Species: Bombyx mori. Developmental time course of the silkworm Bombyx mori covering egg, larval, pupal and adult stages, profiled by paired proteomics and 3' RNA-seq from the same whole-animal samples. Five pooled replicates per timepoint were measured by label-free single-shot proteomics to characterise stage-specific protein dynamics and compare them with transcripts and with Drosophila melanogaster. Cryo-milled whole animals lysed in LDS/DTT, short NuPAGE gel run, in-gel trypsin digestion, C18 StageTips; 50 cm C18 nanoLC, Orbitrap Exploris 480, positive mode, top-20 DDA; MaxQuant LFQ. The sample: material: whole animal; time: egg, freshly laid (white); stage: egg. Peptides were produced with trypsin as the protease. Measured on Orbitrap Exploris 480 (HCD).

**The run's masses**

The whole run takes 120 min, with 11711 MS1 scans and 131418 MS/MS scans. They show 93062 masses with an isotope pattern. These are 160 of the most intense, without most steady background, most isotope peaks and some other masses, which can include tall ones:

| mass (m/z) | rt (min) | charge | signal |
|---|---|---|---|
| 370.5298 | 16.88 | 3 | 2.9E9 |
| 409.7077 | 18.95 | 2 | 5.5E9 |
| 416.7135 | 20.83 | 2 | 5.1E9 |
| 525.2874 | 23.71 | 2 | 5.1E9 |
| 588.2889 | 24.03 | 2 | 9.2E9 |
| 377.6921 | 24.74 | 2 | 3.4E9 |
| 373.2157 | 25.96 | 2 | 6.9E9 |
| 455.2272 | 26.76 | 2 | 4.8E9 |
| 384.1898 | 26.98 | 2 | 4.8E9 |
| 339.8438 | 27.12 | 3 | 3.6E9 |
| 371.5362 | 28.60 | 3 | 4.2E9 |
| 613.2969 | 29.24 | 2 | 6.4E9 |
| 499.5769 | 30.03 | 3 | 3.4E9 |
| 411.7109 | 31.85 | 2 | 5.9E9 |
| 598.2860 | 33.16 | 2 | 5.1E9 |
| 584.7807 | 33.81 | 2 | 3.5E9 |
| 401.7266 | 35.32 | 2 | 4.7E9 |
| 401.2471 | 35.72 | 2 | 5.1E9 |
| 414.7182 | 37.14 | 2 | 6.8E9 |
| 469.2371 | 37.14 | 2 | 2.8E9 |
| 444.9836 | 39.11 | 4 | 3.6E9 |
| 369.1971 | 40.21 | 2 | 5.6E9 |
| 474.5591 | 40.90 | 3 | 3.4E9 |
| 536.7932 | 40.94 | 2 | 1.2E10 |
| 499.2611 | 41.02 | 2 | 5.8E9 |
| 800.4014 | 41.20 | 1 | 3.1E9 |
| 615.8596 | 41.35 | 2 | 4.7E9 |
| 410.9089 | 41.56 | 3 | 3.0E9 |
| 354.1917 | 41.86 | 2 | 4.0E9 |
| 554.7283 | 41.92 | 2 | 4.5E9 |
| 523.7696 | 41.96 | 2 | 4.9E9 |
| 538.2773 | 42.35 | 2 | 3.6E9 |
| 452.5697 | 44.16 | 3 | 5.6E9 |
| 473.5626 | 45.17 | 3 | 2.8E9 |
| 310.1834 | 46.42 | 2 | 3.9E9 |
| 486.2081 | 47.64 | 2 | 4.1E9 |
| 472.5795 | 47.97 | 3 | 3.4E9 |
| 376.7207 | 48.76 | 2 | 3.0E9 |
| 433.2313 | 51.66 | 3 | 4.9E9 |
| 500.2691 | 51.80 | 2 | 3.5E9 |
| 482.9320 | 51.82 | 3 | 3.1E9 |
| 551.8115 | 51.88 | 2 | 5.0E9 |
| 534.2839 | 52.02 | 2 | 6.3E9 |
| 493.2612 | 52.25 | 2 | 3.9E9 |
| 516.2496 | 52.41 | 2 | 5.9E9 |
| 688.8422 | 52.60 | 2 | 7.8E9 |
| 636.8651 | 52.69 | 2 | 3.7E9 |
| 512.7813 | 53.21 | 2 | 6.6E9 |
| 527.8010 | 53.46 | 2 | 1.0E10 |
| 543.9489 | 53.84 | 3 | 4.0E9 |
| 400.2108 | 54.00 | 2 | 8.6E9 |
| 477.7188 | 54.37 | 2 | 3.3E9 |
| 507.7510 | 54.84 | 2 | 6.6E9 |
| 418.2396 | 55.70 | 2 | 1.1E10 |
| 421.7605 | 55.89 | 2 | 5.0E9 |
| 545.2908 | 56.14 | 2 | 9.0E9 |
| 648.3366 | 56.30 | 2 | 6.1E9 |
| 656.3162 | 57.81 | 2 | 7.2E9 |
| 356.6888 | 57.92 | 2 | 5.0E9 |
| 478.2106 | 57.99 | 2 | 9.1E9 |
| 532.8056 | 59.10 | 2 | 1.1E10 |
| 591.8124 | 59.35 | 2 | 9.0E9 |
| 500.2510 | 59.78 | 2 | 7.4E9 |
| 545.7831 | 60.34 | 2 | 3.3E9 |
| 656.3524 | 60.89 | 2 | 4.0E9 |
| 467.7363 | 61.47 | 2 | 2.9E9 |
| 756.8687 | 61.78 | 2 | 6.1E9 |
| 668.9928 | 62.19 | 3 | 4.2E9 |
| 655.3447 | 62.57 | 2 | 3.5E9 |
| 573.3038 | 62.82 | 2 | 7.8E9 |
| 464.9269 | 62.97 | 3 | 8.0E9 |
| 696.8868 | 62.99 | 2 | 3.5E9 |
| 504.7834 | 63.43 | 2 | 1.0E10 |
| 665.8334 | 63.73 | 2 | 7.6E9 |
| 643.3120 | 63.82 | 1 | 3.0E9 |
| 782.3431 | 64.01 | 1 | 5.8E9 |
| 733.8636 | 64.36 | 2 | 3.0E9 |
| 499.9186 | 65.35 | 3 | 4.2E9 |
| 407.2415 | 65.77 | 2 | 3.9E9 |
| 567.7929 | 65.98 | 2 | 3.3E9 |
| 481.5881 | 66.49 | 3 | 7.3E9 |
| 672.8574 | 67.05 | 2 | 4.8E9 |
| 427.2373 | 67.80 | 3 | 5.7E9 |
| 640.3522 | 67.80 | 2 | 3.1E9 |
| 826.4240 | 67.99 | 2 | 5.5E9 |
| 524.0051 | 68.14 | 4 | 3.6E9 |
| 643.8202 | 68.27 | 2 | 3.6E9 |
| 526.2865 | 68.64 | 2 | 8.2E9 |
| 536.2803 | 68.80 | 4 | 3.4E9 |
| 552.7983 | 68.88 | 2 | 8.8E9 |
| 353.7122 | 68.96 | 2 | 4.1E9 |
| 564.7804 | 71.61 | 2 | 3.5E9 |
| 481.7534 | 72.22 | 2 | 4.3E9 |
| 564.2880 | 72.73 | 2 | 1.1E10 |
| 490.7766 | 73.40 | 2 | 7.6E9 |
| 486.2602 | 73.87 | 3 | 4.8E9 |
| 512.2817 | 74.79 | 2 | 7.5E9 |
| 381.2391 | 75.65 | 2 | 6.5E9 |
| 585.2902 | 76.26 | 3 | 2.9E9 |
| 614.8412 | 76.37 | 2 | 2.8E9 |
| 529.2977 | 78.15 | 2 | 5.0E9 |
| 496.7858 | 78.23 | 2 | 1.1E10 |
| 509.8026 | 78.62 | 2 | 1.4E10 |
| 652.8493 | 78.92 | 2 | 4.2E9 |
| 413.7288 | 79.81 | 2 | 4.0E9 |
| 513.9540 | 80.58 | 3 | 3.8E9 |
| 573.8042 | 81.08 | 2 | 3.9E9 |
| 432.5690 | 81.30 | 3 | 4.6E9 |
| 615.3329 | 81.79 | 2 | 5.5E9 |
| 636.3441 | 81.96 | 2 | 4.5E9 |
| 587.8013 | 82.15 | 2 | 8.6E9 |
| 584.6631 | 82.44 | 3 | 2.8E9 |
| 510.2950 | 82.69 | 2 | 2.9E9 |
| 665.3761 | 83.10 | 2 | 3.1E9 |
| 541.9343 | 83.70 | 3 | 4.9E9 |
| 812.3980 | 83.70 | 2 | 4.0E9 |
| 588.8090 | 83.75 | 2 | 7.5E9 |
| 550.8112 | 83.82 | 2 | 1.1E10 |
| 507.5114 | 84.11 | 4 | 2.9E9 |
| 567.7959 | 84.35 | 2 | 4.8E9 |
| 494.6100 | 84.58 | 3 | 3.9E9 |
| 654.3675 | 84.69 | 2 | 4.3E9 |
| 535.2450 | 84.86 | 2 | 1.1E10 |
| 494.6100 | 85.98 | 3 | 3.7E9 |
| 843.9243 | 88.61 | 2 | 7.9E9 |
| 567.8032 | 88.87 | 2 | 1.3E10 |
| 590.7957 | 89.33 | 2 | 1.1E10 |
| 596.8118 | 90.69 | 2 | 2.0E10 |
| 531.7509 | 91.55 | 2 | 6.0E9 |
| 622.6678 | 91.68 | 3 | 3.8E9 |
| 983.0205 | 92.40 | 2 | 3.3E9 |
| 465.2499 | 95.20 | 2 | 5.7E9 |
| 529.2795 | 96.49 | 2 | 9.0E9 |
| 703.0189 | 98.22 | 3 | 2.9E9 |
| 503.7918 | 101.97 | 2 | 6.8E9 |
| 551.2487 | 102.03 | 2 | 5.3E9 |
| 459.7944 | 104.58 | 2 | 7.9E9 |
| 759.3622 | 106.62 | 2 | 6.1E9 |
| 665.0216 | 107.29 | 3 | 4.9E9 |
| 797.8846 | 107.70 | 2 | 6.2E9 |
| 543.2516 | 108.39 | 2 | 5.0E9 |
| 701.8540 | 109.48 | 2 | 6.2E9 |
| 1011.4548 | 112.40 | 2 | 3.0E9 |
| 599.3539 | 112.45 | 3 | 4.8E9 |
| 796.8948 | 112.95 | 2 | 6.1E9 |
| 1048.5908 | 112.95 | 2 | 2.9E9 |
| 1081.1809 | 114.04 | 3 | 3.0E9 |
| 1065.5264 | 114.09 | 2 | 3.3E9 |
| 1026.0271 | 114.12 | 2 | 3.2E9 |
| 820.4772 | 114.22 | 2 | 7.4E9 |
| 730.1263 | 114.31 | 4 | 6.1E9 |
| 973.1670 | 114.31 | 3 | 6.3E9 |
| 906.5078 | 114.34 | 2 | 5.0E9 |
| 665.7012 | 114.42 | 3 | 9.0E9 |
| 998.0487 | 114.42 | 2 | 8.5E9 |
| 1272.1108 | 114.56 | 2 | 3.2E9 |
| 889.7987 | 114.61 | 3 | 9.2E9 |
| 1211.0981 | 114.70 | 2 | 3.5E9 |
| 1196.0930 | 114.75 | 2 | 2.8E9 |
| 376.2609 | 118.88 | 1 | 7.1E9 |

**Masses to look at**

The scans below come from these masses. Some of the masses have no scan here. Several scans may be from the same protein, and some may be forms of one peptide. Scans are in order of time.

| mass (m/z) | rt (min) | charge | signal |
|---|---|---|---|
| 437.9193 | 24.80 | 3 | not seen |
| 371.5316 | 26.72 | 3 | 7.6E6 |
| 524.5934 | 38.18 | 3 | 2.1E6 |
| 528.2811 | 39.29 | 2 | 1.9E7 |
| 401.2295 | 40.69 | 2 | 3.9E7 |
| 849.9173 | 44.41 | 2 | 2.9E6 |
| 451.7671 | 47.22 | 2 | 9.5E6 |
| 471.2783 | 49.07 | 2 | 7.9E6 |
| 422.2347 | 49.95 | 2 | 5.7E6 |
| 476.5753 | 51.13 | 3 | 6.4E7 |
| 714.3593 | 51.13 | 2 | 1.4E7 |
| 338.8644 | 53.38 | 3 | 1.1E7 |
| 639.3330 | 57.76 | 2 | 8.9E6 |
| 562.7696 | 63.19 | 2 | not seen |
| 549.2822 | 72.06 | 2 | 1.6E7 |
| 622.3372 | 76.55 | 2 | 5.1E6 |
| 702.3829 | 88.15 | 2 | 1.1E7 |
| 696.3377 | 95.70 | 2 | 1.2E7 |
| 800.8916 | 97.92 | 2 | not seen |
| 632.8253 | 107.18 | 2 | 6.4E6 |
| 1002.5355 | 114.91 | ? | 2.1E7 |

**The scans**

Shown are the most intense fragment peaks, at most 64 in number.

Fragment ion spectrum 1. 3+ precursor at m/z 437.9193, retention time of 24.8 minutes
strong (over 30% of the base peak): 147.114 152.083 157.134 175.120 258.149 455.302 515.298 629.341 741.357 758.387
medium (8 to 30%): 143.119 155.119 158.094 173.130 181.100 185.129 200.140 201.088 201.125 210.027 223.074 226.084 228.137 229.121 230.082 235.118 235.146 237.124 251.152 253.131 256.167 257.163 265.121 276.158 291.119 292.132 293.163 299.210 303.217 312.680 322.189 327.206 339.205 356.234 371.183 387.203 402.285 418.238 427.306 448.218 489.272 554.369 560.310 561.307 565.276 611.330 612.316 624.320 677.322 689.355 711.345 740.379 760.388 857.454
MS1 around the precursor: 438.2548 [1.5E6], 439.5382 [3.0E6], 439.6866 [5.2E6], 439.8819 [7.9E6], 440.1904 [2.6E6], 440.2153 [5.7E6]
Best hit: KAVGVVENPDRK (prob. 99%)
Protein: Large ribosomal subunit protein eL28 (RpL28, Q5UAR0)
Fragment assignments: 515.30: y(4)+, 147.11: y(1)+, 455.30: b(5)+, 741.36: y(6)-NH3+, 258.15: y(4)++, 629.34: y(5)+, 758.39: y(6)+, 611.33: y(5)-H2O+, 200.14: b(2)+, 554.37: b(6)+, 303.22: y(2)+, 612.32: y(5)-NH3+, 327.21: internal AVGV, 371.18: y(6)-NH3++, 201.13: internal VE-CO, 299.21: b(3)+, 857.45: y(7)+, 256.17: internal VGV, 427.31: a(5)+, 356.23: b(4)+, 228.14: internal AVG, 740.38: y(6)-H2O+, 339.21: b(4)-NH3+, 229.12: internal VE
Another precursor seems to contribute: LAEAAAAEK [z=2] - 185.13: b(2)+, 276.16: y(2)+, 489.27: y(5)+, 560.31: y(6)+, 689.36: y(7)+, 760.39: y(8)+

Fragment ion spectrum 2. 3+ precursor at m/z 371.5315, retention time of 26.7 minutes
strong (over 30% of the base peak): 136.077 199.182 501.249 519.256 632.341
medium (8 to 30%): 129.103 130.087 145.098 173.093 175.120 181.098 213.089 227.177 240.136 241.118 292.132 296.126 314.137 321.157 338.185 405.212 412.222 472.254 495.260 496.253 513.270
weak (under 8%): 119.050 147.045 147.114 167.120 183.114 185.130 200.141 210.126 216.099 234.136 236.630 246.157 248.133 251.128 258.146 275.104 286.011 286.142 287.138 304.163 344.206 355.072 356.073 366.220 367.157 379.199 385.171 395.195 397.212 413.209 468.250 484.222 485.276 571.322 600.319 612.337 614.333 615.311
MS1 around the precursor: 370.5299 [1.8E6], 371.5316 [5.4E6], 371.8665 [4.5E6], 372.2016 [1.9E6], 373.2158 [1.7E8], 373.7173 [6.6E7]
Best hit: unknown

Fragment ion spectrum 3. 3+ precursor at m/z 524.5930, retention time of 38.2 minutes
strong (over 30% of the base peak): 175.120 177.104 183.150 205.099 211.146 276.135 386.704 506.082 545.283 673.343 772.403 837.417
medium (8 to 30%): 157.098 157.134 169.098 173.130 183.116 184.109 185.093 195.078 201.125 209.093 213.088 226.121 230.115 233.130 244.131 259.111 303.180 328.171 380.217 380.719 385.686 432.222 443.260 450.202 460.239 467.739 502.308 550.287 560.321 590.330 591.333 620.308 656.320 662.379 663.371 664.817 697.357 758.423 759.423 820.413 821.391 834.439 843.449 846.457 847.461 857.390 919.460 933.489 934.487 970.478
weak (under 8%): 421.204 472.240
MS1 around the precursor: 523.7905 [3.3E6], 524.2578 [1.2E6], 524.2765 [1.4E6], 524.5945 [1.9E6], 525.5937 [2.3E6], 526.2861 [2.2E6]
Best hit: unassigned

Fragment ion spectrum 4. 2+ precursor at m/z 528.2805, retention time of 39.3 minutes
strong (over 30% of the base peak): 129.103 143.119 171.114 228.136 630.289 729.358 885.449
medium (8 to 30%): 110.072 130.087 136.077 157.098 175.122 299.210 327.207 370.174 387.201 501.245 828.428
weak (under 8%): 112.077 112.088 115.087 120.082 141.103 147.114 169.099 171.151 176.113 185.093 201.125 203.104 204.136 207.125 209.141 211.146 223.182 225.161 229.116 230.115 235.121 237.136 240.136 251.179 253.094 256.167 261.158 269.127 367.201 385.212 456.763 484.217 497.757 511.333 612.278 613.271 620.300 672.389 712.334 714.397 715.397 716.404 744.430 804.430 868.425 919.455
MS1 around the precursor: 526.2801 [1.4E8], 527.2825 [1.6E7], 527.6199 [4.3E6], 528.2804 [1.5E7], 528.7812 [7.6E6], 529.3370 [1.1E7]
Best hit: AVGVVENPDR (prob. 99%)
Protein: Large ribosomal subunit protein eL28 (RpL28, Q5UAR0)
Fragment assignments: 885.45: y(8)+, 143.12: a(2)+, 729.36: y(6)+, 228.14: b(3)+, 630.29: y(5)+, 171.11: b(2)+, 129.10: internal VG-CO, 501.25: y(4)+, 175.12: y(1)+, 299.21: a(4)+, 387.20: y(3)+, 370.17: y(3)-NH3+, 157.10: internal VG, 828.43: y(7)+, 327.21: b(4)+, 256.17: internal VGV, 484.22: y(4)-NH3+, 612.28: y(5)-H2O+, 385.21: internal GVVE, 868.43: y(8)-NH3+, 112.09: Imm-R-NH3, 712.33: y(6)-NH3+

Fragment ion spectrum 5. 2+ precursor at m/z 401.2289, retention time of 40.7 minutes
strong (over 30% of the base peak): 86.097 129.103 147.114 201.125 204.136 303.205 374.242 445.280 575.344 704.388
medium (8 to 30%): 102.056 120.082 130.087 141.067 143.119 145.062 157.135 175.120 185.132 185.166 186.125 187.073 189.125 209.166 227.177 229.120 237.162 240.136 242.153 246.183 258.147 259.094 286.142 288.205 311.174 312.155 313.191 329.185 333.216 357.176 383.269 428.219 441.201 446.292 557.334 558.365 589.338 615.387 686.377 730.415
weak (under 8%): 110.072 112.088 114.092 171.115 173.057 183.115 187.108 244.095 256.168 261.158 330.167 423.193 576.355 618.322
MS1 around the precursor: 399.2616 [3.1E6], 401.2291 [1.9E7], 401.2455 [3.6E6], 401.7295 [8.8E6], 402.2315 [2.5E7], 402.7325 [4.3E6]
Best hit: ADGAINLK (prob. 90%)
Protein: Ig-like domain-containing protein (A0A8R2G9K4)
Fragment assignments: 86.10: Imm-L/I, 147.11: y(1)+, 129.10: y(1)-H2O+, 374.24: y(3)+, 187.07: b(2)+, 730.42: y(7)+, 615.39: y(6)+, 130.09: y(1)-NH3+, 428.22: b(5)+, 558.37: y(5)+, 242.15: internal GAI, 244.10: b(3)+

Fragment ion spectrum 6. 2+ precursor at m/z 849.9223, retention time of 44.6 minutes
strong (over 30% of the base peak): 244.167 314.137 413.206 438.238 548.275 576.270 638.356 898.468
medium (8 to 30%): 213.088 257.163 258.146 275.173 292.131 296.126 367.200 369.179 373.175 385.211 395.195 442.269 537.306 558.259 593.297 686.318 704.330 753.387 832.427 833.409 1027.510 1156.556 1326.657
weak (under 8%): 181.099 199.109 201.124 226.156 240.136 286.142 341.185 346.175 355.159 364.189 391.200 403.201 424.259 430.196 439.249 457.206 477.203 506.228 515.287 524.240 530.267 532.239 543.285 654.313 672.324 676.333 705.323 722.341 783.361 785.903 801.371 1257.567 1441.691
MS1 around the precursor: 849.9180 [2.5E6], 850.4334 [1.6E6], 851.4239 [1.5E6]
Best hit: unidentified

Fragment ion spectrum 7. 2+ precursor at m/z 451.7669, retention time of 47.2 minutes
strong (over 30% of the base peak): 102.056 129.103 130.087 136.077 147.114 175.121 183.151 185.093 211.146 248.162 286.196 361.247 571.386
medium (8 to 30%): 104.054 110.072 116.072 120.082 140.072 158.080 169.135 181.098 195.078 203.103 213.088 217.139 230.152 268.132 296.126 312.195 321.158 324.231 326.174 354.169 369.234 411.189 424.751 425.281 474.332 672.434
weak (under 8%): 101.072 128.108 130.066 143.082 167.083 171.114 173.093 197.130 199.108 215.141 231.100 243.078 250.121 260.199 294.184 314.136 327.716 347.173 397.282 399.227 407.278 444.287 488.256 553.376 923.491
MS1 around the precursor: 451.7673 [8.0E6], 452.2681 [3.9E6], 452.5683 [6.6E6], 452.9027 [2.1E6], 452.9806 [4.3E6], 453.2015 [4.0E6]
Best hit: ETTPLITK (prob. 98%)
Protein: Similar to amino acid transporter (os, G1UH29)
Fragment assignments: 571.39: y(5)+, 248.16: y(2)+, 147.11: y(1)+, 129.10: y(1)-H2O+, 211.15: internal PL, 286.20: y(5)++, 361.25: y(3)+, 130.09: y(1)-NH3+, 102.06: a(1)+, 183.15: internal PL-CO, 474.33: y(4)+, 213.09: b(2)-H2O+, 672.43: y(6)+, 324.23: internal PLI, 203.10: a(2)+, 425.28: internal TPLI, 312.20: internal TPL, 230.15: y(2)-H2O+, 411.19: b(4)-H2O+, 181.10: internal TP-H2O, 215.14: internal IT, 171.11: internal TP-CO, 314.14: b(3)-H2O+, 294.18: internal TPL-H2O, 327.72: y(6)-H2O++, 553.38: y(5)-H2O+, 231.10: b(2)+, 199.11: internal TP, 197.13: internal IT-H2O

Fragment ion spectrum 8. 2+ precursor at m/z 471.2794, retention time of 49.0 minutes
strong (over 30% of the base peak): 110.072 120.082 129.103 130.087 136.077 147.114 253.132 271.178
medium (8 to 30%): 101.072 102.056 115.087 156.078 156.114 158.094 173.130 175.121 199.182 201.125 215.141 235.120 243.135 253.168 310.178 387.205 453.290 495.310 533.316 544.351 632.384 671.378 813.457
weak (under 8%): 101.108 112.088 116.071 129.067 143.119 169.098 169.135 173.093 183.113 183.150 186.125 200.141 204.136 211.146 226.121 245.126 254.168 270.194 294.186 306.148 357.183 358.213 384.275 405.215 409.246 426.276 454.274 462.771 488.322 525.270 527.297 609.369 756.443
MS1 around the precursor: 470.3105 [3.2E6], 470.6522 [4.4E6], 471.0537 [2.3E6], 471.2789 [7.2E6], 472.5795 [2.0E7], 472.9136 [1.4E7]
Best hit: KGFTVVYK (prob. 99%)
Protein: Large ribosomal subunit protein eL28 (RpL28, Q5UAR0)
Fragment assignments: 129.10: y(1)-H2O+, 136.08: Imm-Y, 147.11: y(1)+, 130.09: y(1)-NH3+, 120.08: Imm-F, 310.18: y(2)+, 813.46: y(7)+, 632.38: b(6)+, 533.32: b(5)+, 405.22: internal GFTV, 409.25: y(3)+, 306.15: internal GFT, 169.10: b(2)-NH3+, 101.11: a(1)+, 186.13: b(2)+, 756.44: y(6)+, 462.77: p-NH3++, 609.37: y(5)+

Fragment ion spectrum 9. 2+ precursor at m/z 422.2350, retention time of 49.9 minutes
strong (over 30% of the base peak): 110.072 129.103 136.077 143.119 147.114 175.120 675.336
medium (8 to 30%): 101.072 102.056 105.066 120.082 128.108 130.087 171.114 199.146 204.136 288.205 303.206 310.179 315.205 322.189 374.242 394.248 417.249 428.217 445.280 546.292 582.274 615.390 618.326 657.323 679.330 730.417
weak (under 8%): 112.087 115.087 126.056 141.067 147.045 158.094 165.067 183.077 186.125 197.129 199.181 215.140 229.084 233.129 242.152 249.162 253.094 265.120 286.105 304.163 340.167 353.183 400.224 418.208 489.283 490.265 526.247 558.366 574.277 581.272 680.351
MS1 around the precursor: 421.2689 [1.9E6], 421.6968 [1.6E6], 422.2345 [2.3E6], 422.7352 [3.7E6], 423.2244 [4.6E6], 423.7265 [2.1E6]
Best hit: [+42.0106]-ADGAINLK (prob. 35%); something unlisted (prob. 65%)
Protein: Ig-like domain-containing protein (A0A8R2G9K4), if the peptide is right
Fragment assignments: 147.11: y(1)+, 129.10: y(1)-H2O+, 130.09: y(1)-NH3+, 730.42: y(7)+, 615.39: y(6)+, 374.24: y(3)+, 286.11: b(3)+, 558.37: y(5)+, 229.08: b(2)+

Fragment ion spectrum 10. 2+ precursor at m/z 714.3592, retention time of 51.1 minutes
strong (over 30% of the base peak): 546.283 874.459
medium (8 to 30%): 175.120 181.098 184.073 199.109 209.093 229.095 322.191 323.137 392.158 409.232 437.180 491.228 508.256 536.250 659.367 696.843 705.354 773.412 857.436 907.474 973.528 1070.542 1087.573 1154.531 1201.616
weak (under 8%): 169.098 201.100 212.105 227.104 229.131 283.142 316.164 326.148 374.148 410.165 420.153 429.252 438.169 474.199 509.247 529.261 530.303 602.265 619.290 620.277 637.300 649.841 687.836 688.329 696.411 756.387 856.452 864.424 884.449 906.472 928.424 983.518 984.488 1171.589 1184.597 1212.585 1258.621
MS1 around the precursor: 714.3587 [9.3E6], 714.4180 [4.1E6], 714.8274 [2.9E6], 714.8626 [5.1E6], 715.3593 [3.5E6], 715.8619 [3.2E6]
Best hit: EPNNVTNLHSFR (prob. 99%)
Protein: Large ribosomal subunit protein eL28 (RpL28, Q5UAR0)
Fragment assignments: 874.46: y(7)+, 546.28: y(4)+, 773.41: y(6)+, 973.53: y(8)+, 536.25: b(5)-H2O+, 175.12: y(1)+, 659.37: y(5)+, 437.18: b(4)-H2O+, 323.14: b(3)-H2O+, 1087.57: y(9)+, 1201.62: y(10)+, 209.09: b(2)-H2O+, 229.10: internal NN, 1070.54: y(9)-NH3+, 199.11: a(2)+, 322.19: y(2)+, 857.44: y(7)-NH3+, 705.35: p-H2O++, 438.17: b(4)-NH3+, 201.10: internal NN-CO, 326.15: internal PNN, 649.84: y(11)++, 864.42: b(8)-H2O+, 227.10: b(2)+, 212.11: internal PN, 756.39: y(6)-NH3+, 856.45: y(7)-H2O+, 637.30: b(6)-H2O+, 1184.60: y(10)-NH3+, 529.26: y(4)-NH3+

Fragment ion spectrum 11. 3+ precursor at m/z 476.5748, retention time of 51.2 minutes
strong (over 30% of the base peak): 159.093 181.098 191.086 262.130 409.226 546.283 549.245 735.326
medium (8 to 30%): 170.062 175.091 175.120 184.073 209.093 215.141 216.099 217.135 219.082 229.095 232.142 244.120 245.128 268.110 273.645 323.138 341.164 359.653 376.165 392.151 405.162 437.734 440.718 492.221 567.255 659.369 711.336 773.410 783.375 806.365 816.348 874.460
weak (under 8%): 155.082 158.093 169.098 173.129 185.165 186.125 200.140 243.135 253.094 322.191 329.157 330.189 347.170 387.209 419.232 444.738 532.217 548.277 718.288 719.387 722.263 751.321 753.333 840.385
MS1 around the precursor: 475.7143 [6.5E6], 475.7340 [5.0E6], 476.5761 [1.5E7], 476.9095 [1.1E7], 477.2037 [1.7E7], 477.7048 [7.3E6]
The same neutral mass as scan 10, in a different charge state and at about the same time. Shared peaks include scan 10's y(1)+, y(2)+, y(4)+, y(5)+, y(6)+ and y(7)+.
Best hit: EPNNVTNLHSFR (prob. 99%)
Protein: Large ribosomal subunit protein eL28 (RpL28, Q5UAR0)
Fragment assignments: 546.28: y(4)+, 409.23: y(3)+, 209.09: b(2)-H2O+, 175.12: y(1)+, 874.46: y(7)+, 773.41: y(6)+, 437.73: y(7)++, 273.65: y(4)++, 659.37: y(5)+, 323.14: b(3)-H2O+, 387.21: y(6)++, 158.09: y(1)-NH3+, 322.19: y(2)+, 330.19: y(5)++

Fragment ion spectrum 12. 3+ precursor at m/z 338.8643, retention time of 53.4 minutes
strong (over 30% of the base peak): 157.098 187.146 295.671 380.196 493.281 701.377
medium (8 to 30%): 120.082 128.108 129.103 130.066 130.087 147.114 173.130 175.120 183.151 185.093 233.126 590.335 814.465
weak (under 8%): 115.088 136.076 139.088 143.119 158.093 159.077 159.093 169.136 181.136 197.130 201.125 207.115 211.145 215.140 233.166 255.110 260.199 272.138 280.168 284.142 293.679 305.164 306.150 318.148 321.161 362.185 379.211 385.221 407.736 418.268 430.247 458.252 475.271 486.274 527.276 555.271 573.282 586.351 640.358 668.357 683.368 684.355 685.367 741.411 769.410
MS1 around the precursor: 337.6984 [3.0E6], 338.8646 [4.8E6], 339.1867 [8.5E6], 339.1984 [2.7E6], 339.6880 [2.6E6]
Best hit: VTLDRPWK (prob. 99%)
Protein: Arrestin C-terminal-like domain-containing protein (A0A8R1WJ52)
Fragment assignments: 701.38: y(5)+, 130.09: y(1)-NH3+, 147.11: y(1)+, 129.10: y(1)-H2O+, 173.13: a(2)+, 814.47: y(6)+, 586.35: y(4)+, 684.36: y(5)-NH3+, 407.74: y(6)++, 430.25: y(3)+, 683.37: y(5)-H2O+, 207.12: y(3)-NH3++, 201.13: b(2)+, 159.09: Imm-W, 293.68: y(4)++

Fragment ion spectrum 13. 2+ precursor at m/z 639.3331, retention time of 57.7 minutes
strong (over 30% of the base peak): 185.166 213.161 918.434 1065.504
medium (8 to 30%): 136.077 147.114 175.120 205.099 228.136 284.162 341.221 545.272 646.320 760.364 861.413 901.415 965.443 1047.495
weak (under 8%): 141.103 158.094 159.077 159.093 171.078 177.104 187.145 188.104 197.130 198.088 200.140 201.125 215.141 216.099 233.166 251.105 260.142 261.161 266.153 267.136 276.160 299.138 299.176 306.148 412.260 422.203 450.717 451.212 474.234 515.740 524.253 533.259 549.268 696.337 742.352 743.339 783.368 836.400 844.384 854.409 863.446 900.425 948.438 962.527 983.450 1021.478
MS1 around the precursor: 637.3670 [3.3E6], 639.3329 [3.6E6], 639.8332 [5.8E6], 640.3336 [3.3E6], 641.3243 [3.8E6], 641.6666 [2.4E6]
Best hit: unknown

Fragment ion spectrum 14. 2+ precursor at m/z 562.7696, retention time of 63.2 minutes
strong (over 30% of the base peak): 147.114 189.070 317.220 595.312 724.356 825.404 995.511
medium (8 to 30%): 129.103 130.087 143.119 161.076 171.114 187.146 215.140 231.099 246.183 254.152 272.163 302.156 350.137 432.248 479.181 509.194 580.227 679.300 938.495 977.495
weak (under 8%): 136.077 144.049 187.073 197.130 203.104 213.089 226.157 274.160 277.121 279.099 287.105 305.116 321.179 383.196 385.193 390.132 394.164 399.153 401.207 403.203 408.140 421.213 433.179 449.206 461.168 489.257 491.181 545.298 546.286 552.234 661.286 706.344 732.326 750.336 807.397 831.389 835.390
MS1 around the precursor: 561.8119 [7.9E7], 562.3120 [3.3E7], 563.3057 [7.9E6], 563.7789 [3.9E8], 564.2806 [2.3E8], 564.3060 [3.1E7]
Best hit: unassigned

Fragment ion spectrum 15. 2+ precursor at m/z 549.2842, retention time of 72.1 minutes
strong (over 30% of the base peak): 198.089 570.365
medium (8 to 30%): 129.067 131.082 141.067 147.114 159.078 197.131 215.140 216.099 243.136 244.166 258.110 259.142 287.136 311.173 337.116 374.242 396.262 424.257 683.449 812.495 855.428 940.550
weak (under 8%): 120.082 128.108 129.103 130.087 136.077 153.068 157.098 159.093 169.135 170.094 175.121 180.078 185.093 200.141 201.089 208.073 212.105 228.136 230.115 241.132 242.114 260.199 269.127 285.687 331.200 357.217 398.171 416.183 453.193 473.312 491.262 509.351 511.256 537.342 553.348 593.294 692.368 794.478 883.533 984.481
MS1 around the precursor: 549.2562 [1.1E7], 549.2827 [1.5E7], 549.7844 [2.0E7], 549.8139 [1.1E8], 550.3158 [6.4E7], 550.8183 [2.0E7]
Best hit: IEYVFDSPK (prob. 90%)
Protein: Arrestin C-terminal-like domain-containing protein (A0A8R1WJ52)
Fragment assignments: 215.14: a(2)+, 243.14: b(2)+, 147.11: y(1)+, 244.17: y(2)+, 855.43: y(7)+, 593.29: y(5)+, 136.08: Imm-Y, 129.10: y(1)-H2O+, 120.08: Imm-F, 331.20: y(3)+, 692.37: y(6)+, 130.09: y(1)-NH3+, 984.48: y(8)+
Another precursor seems to contribute: GTGAELPVNLK [z=2] - 159.08: b(2)+, 216.10: b(3)+, 260.20: y(2)+, 287.14: b(4)+, 374.24: y(3)+, 416.18: b(5)+, 473.31: y(4)+, 570.37: y(5)+, 683.45: y(6)+, 812.50: y(7)+, 883.53: y(8)+, 940.55: y(9)+

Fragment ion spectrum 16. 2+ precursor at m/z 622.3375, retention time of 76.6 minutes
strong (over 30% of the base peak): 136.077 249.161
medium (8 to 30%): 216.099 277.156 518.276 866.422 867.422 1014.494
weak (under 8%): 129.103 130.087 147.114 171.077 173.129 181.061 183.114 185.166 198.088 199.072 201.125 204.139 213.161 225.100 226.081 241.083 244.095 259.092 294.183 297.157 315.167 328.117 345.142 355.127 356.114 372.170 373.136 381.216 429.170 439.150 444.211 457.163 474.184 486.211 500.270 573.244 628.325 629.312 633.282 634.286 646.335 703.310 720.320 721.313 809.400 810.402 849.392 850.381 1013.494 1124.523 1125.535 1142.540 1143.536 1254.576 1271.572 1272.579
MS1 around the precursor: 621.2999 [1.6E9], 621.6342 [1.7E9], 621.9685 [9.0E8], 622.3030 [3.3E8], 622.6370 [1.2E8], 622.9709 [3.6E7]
Best hit: none found
A peptide near this m/z would explain some peaks: YLVTNEEFGYQHSFK [z=3] - 147.11: y(1)+, 277.16: b(2)+, 294.18: y(2)+, 381.22: y(3)+, 518.28: y(4)+, 646.34: y(5)+, 809.40: y(6)+, 866.42: y(7)+, 1271.57: y(10)+

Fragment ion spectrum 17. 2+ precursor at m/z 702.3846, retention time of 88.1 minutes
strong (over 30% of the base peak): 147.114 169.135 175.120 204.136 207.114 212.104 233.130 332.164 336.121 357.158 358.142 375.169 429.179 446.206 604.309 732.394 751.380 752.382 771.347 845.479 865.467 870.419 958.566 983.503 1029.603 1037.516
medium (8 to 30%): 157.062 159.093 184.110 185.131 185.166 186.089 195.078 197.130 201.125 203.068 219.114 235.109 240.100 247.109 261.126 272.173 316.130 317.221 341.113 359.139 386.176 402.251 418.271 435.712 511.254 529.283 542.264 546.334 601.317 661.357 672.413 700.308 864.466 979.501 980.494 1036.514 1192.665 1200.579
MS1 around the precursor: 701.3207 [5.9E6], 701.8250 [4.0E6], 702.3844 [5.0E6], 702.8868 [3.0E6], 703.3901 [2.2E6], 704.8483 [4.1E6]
Best hit: NPYAIIADQTLGK (prob. 99%)
Protein: Similar to amino acid transporter (os, G1UH29)
Fragment assignments: 845.48: y(8)+, 732.39: y(7)+, 375.17: b(3)+, 358.14: b(3)-NH3+, 1029.60: y(10)+, 958.57: y(9)+, 446.21: b(4)+, 429.18: b(4)-NH3+, 212.10: b(2)+, 204.14: y(2)+, 147.11: y(1)+, 357.16: b(3)-H2O+, 332.16: internal PYA, 207.11: internal YA-CO, 233.13: internal PY-CO, 184.11: a(2)+, 235.11: internal YA, 418.27: y(4)+, 661.36: y(6)+, 195.08: b(2)-NH3+, 1192.67: y(11)+, 317.22: y(3)+, 261.13: internal PY, 546.33: y(5)+, 542.26: b(5)-NH3+, 185.13: internal AI
Another precursor seems to contribute: SDYGDLFSDNIR [z=2] - 175.12: y(1)+, 203.07: b(2)+, 402.25: y(3)+, 604.31: y(5)+, 751.38: y(6)+, 864.47: y(7)+, 1036.51: y(9)+

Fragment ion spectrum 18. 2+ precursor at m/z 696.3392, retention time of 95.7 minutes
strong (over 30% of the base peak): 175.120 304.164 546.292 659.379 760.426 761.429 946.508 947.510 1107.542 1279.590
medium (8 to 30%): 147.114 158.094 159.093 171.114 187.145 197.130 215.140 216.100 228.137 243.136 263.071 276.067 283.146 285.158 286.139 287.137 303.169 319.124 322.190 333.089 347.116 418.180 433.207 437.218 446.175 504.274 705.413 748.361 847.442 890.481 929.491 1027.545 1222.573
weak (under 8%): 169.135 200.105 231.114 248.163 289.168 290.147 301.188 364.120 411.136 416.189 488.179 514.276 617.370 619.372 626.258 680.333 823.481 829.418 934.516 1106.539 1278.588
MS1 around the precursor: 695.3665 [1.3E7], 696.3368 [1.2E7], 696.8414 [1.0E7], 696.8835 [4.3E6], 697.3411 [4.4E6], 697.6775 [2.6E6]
Best hit: LGDC[+57.0215]WTILEER (prob. 99%)
Protein: Similar to amino acid transporter (os, G1UH29)
Fragment assignments: 760.43: y(6)+, 175.12: y(1)+, 304.16: y(2)+, 546.29: y(4)+, 659.38: y(5)+, 946.51: y(7)+, 159.09: Imm-W, 286.14: b(3)+, 433.21: y(3)+, 171.11: b(2)+, 333.09: internal GDC[+57.0215], 287.14: y(2)-NH3+, 418.18: a(4)+, 158.09: y(1)-NH3+, 446.18: b(4)+, 1106.54: y(8)+, 1278.59: y(10)+

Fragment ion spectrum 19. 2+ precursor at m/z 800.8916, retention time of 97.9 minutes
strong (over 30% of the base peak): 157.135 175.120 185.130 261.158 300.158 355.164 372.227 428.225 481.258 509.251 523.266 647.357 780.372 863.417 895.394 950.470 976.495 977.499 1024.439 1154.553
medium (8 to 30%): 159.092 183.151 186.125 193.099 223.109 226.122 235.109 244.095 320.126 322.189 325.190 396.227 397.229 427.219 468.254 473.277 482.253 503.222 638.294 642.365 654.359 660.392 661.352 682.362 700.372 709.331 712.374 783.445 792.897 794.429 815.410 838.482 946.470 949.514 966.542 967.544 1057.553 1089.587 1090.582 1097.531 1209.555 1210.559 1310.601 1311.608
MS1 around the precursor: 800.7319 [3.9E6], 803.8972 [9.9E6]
Best hit: IADFGFSNEFTPGAK (prob. 99%)
Protein: MAP/microtubule affinity-regulating kinase 3 (A0A8R2R306)
Fragment assignments: 372.23: y(4)+, 863.42: y(8)+, 300.16: b(3)+, 157.14: a(2)+, 1154.55: y(11)+, 185.13: b(2)+, 950.47: y(9)+, 473.28: y(5)+, 226.12: internal PGA, 1097.53: y(10)+, 320.13: internal DFG

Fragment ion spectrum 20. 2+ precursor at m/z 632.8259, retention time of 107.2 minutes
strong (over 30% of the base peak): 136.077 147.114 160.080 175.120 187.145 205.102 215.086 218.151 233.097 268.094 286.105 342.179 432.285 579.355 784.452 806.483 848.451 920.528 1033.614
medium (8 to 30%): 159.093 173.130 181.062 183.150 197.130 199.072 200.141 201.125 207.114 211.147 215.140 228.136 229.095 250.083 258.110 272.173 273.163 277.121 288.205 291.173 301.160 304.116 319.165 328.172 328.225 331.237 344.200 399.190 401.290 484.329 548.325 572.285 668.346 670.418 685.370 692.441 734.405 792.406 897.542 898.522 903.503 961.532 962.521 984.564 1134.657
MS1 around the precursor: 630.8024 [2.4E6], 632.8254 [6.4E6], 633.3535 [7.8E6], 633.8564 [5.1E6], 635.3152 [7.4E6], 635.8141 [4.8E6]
Best hit: [+42.0106]-SSSLNWM[+15.9949]IIR (prob. 99%)
Protein: Large ribosomal subunit protein eL28 (RpL28, Q5UAR0)
Fragment assignments: 784.45: y(6)-CH4SO+, 175.12: y(1)+, 286.11: b(3)-H2O+, 848.45: y(6)+, 734.41: y(5)+, 199.07: b(2)-H2O+, 288.21: y(2)+, 159.09: Imm-W, 401.29: y(3)+, 548.33: y(4)+, 399.19: b(4)-H2O+, 484.33: y(4)-CH4SO+, 304.12: b(3)+, 961.53: y(7)+, 984.56: y(8)-CH4SO+

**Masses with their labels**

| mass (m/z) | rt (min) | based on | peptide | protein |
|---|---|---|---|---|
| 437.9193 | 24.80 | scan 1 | KAVGVVENPDRK | RpL28 |
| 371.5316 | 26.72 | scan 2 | unlabelled | - |
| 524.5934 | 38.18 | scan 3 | unlabelled | - |
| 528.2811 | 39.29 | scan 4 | AVGVVENPDR | RpL28 |
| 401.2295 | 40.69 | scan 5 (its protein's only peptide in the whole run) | ADGAINLK | Ig-like domain-containing protein (A0A8R2G9K4) (rests on one peptide) |
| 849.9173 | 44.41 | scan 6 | unlabelled | - |
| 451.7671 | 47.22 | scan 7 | ETTPLITK | Similar to amino acid transporter (G1UH29) |
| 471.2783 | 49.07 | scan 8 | KGFTVVYK | RpL28 |
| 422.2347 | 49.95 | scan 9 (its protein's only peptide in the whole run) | [+42.0106]-ADGAINLK (only a guess) | Ig-like domain-containing protein (A0A8R2G9K4), if the peptide is right (rests on one peptide) |
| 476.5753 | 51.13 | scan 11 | EPNNVTNLHSFR | RpL28 |
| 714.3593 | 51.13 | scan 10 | EPNNVTNLHSFR | RpL28 |
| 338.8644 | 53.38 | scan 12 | VTLDRPWK | Arrestin C-terminal-like domain-containing protein (A0A8R1WJ52) |
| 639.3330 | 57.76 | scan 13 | unlabelled | - |
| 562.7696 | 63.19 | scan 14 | unlabelled | - |
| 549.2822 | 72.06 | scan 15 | IEYVFDSPK | Arrestin C-terminal-like domain-containing protein (A0A8R1WJ52) |
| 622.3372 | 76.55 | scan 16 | unlabelled | - |
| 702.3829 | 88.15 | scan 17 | NPYAIIADQTLGK | Similar to amino acid transporter (G1UH29) |
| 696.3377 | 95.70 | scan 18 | LGDC[+57.0215]WTILEER | Similar to amino acid transporter (G1UH29) |
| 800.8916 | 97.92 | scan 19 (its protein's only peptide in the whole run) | IADFGFSNEFTPGAK | MAP/microtubule affinity-regulating kinase 3 (A0A8R2R306) (rests on one peptide) |
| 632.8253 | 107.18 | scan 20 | [+42.0106]-SSSLNWM[+15.9949]IIR | RpL28 |
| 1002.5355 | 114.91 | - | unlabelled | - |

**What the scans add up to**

- Scans 1, 4, 8, 10, 11 and 20: 5 peptides of Large ribosomal subunit protein eL28 (RpL28, Q5UAR0). These scans cover residues 2-11, 30-41 and 49-67 of its 139 residues.
- Scans 7, 17 and 18: 3 peptides of Similar to amino acid transporter (os, G1UH29). These scans cover residues 18-25, 89-99 and 109-121 of its 445 residues.
- Scans 12 and 15: 2 peptides of Arrestin C-terminal-like domain-containing protein (A0A8R1WJ52). These scans cover residues 27-35 and 130-137 of its 422 residues.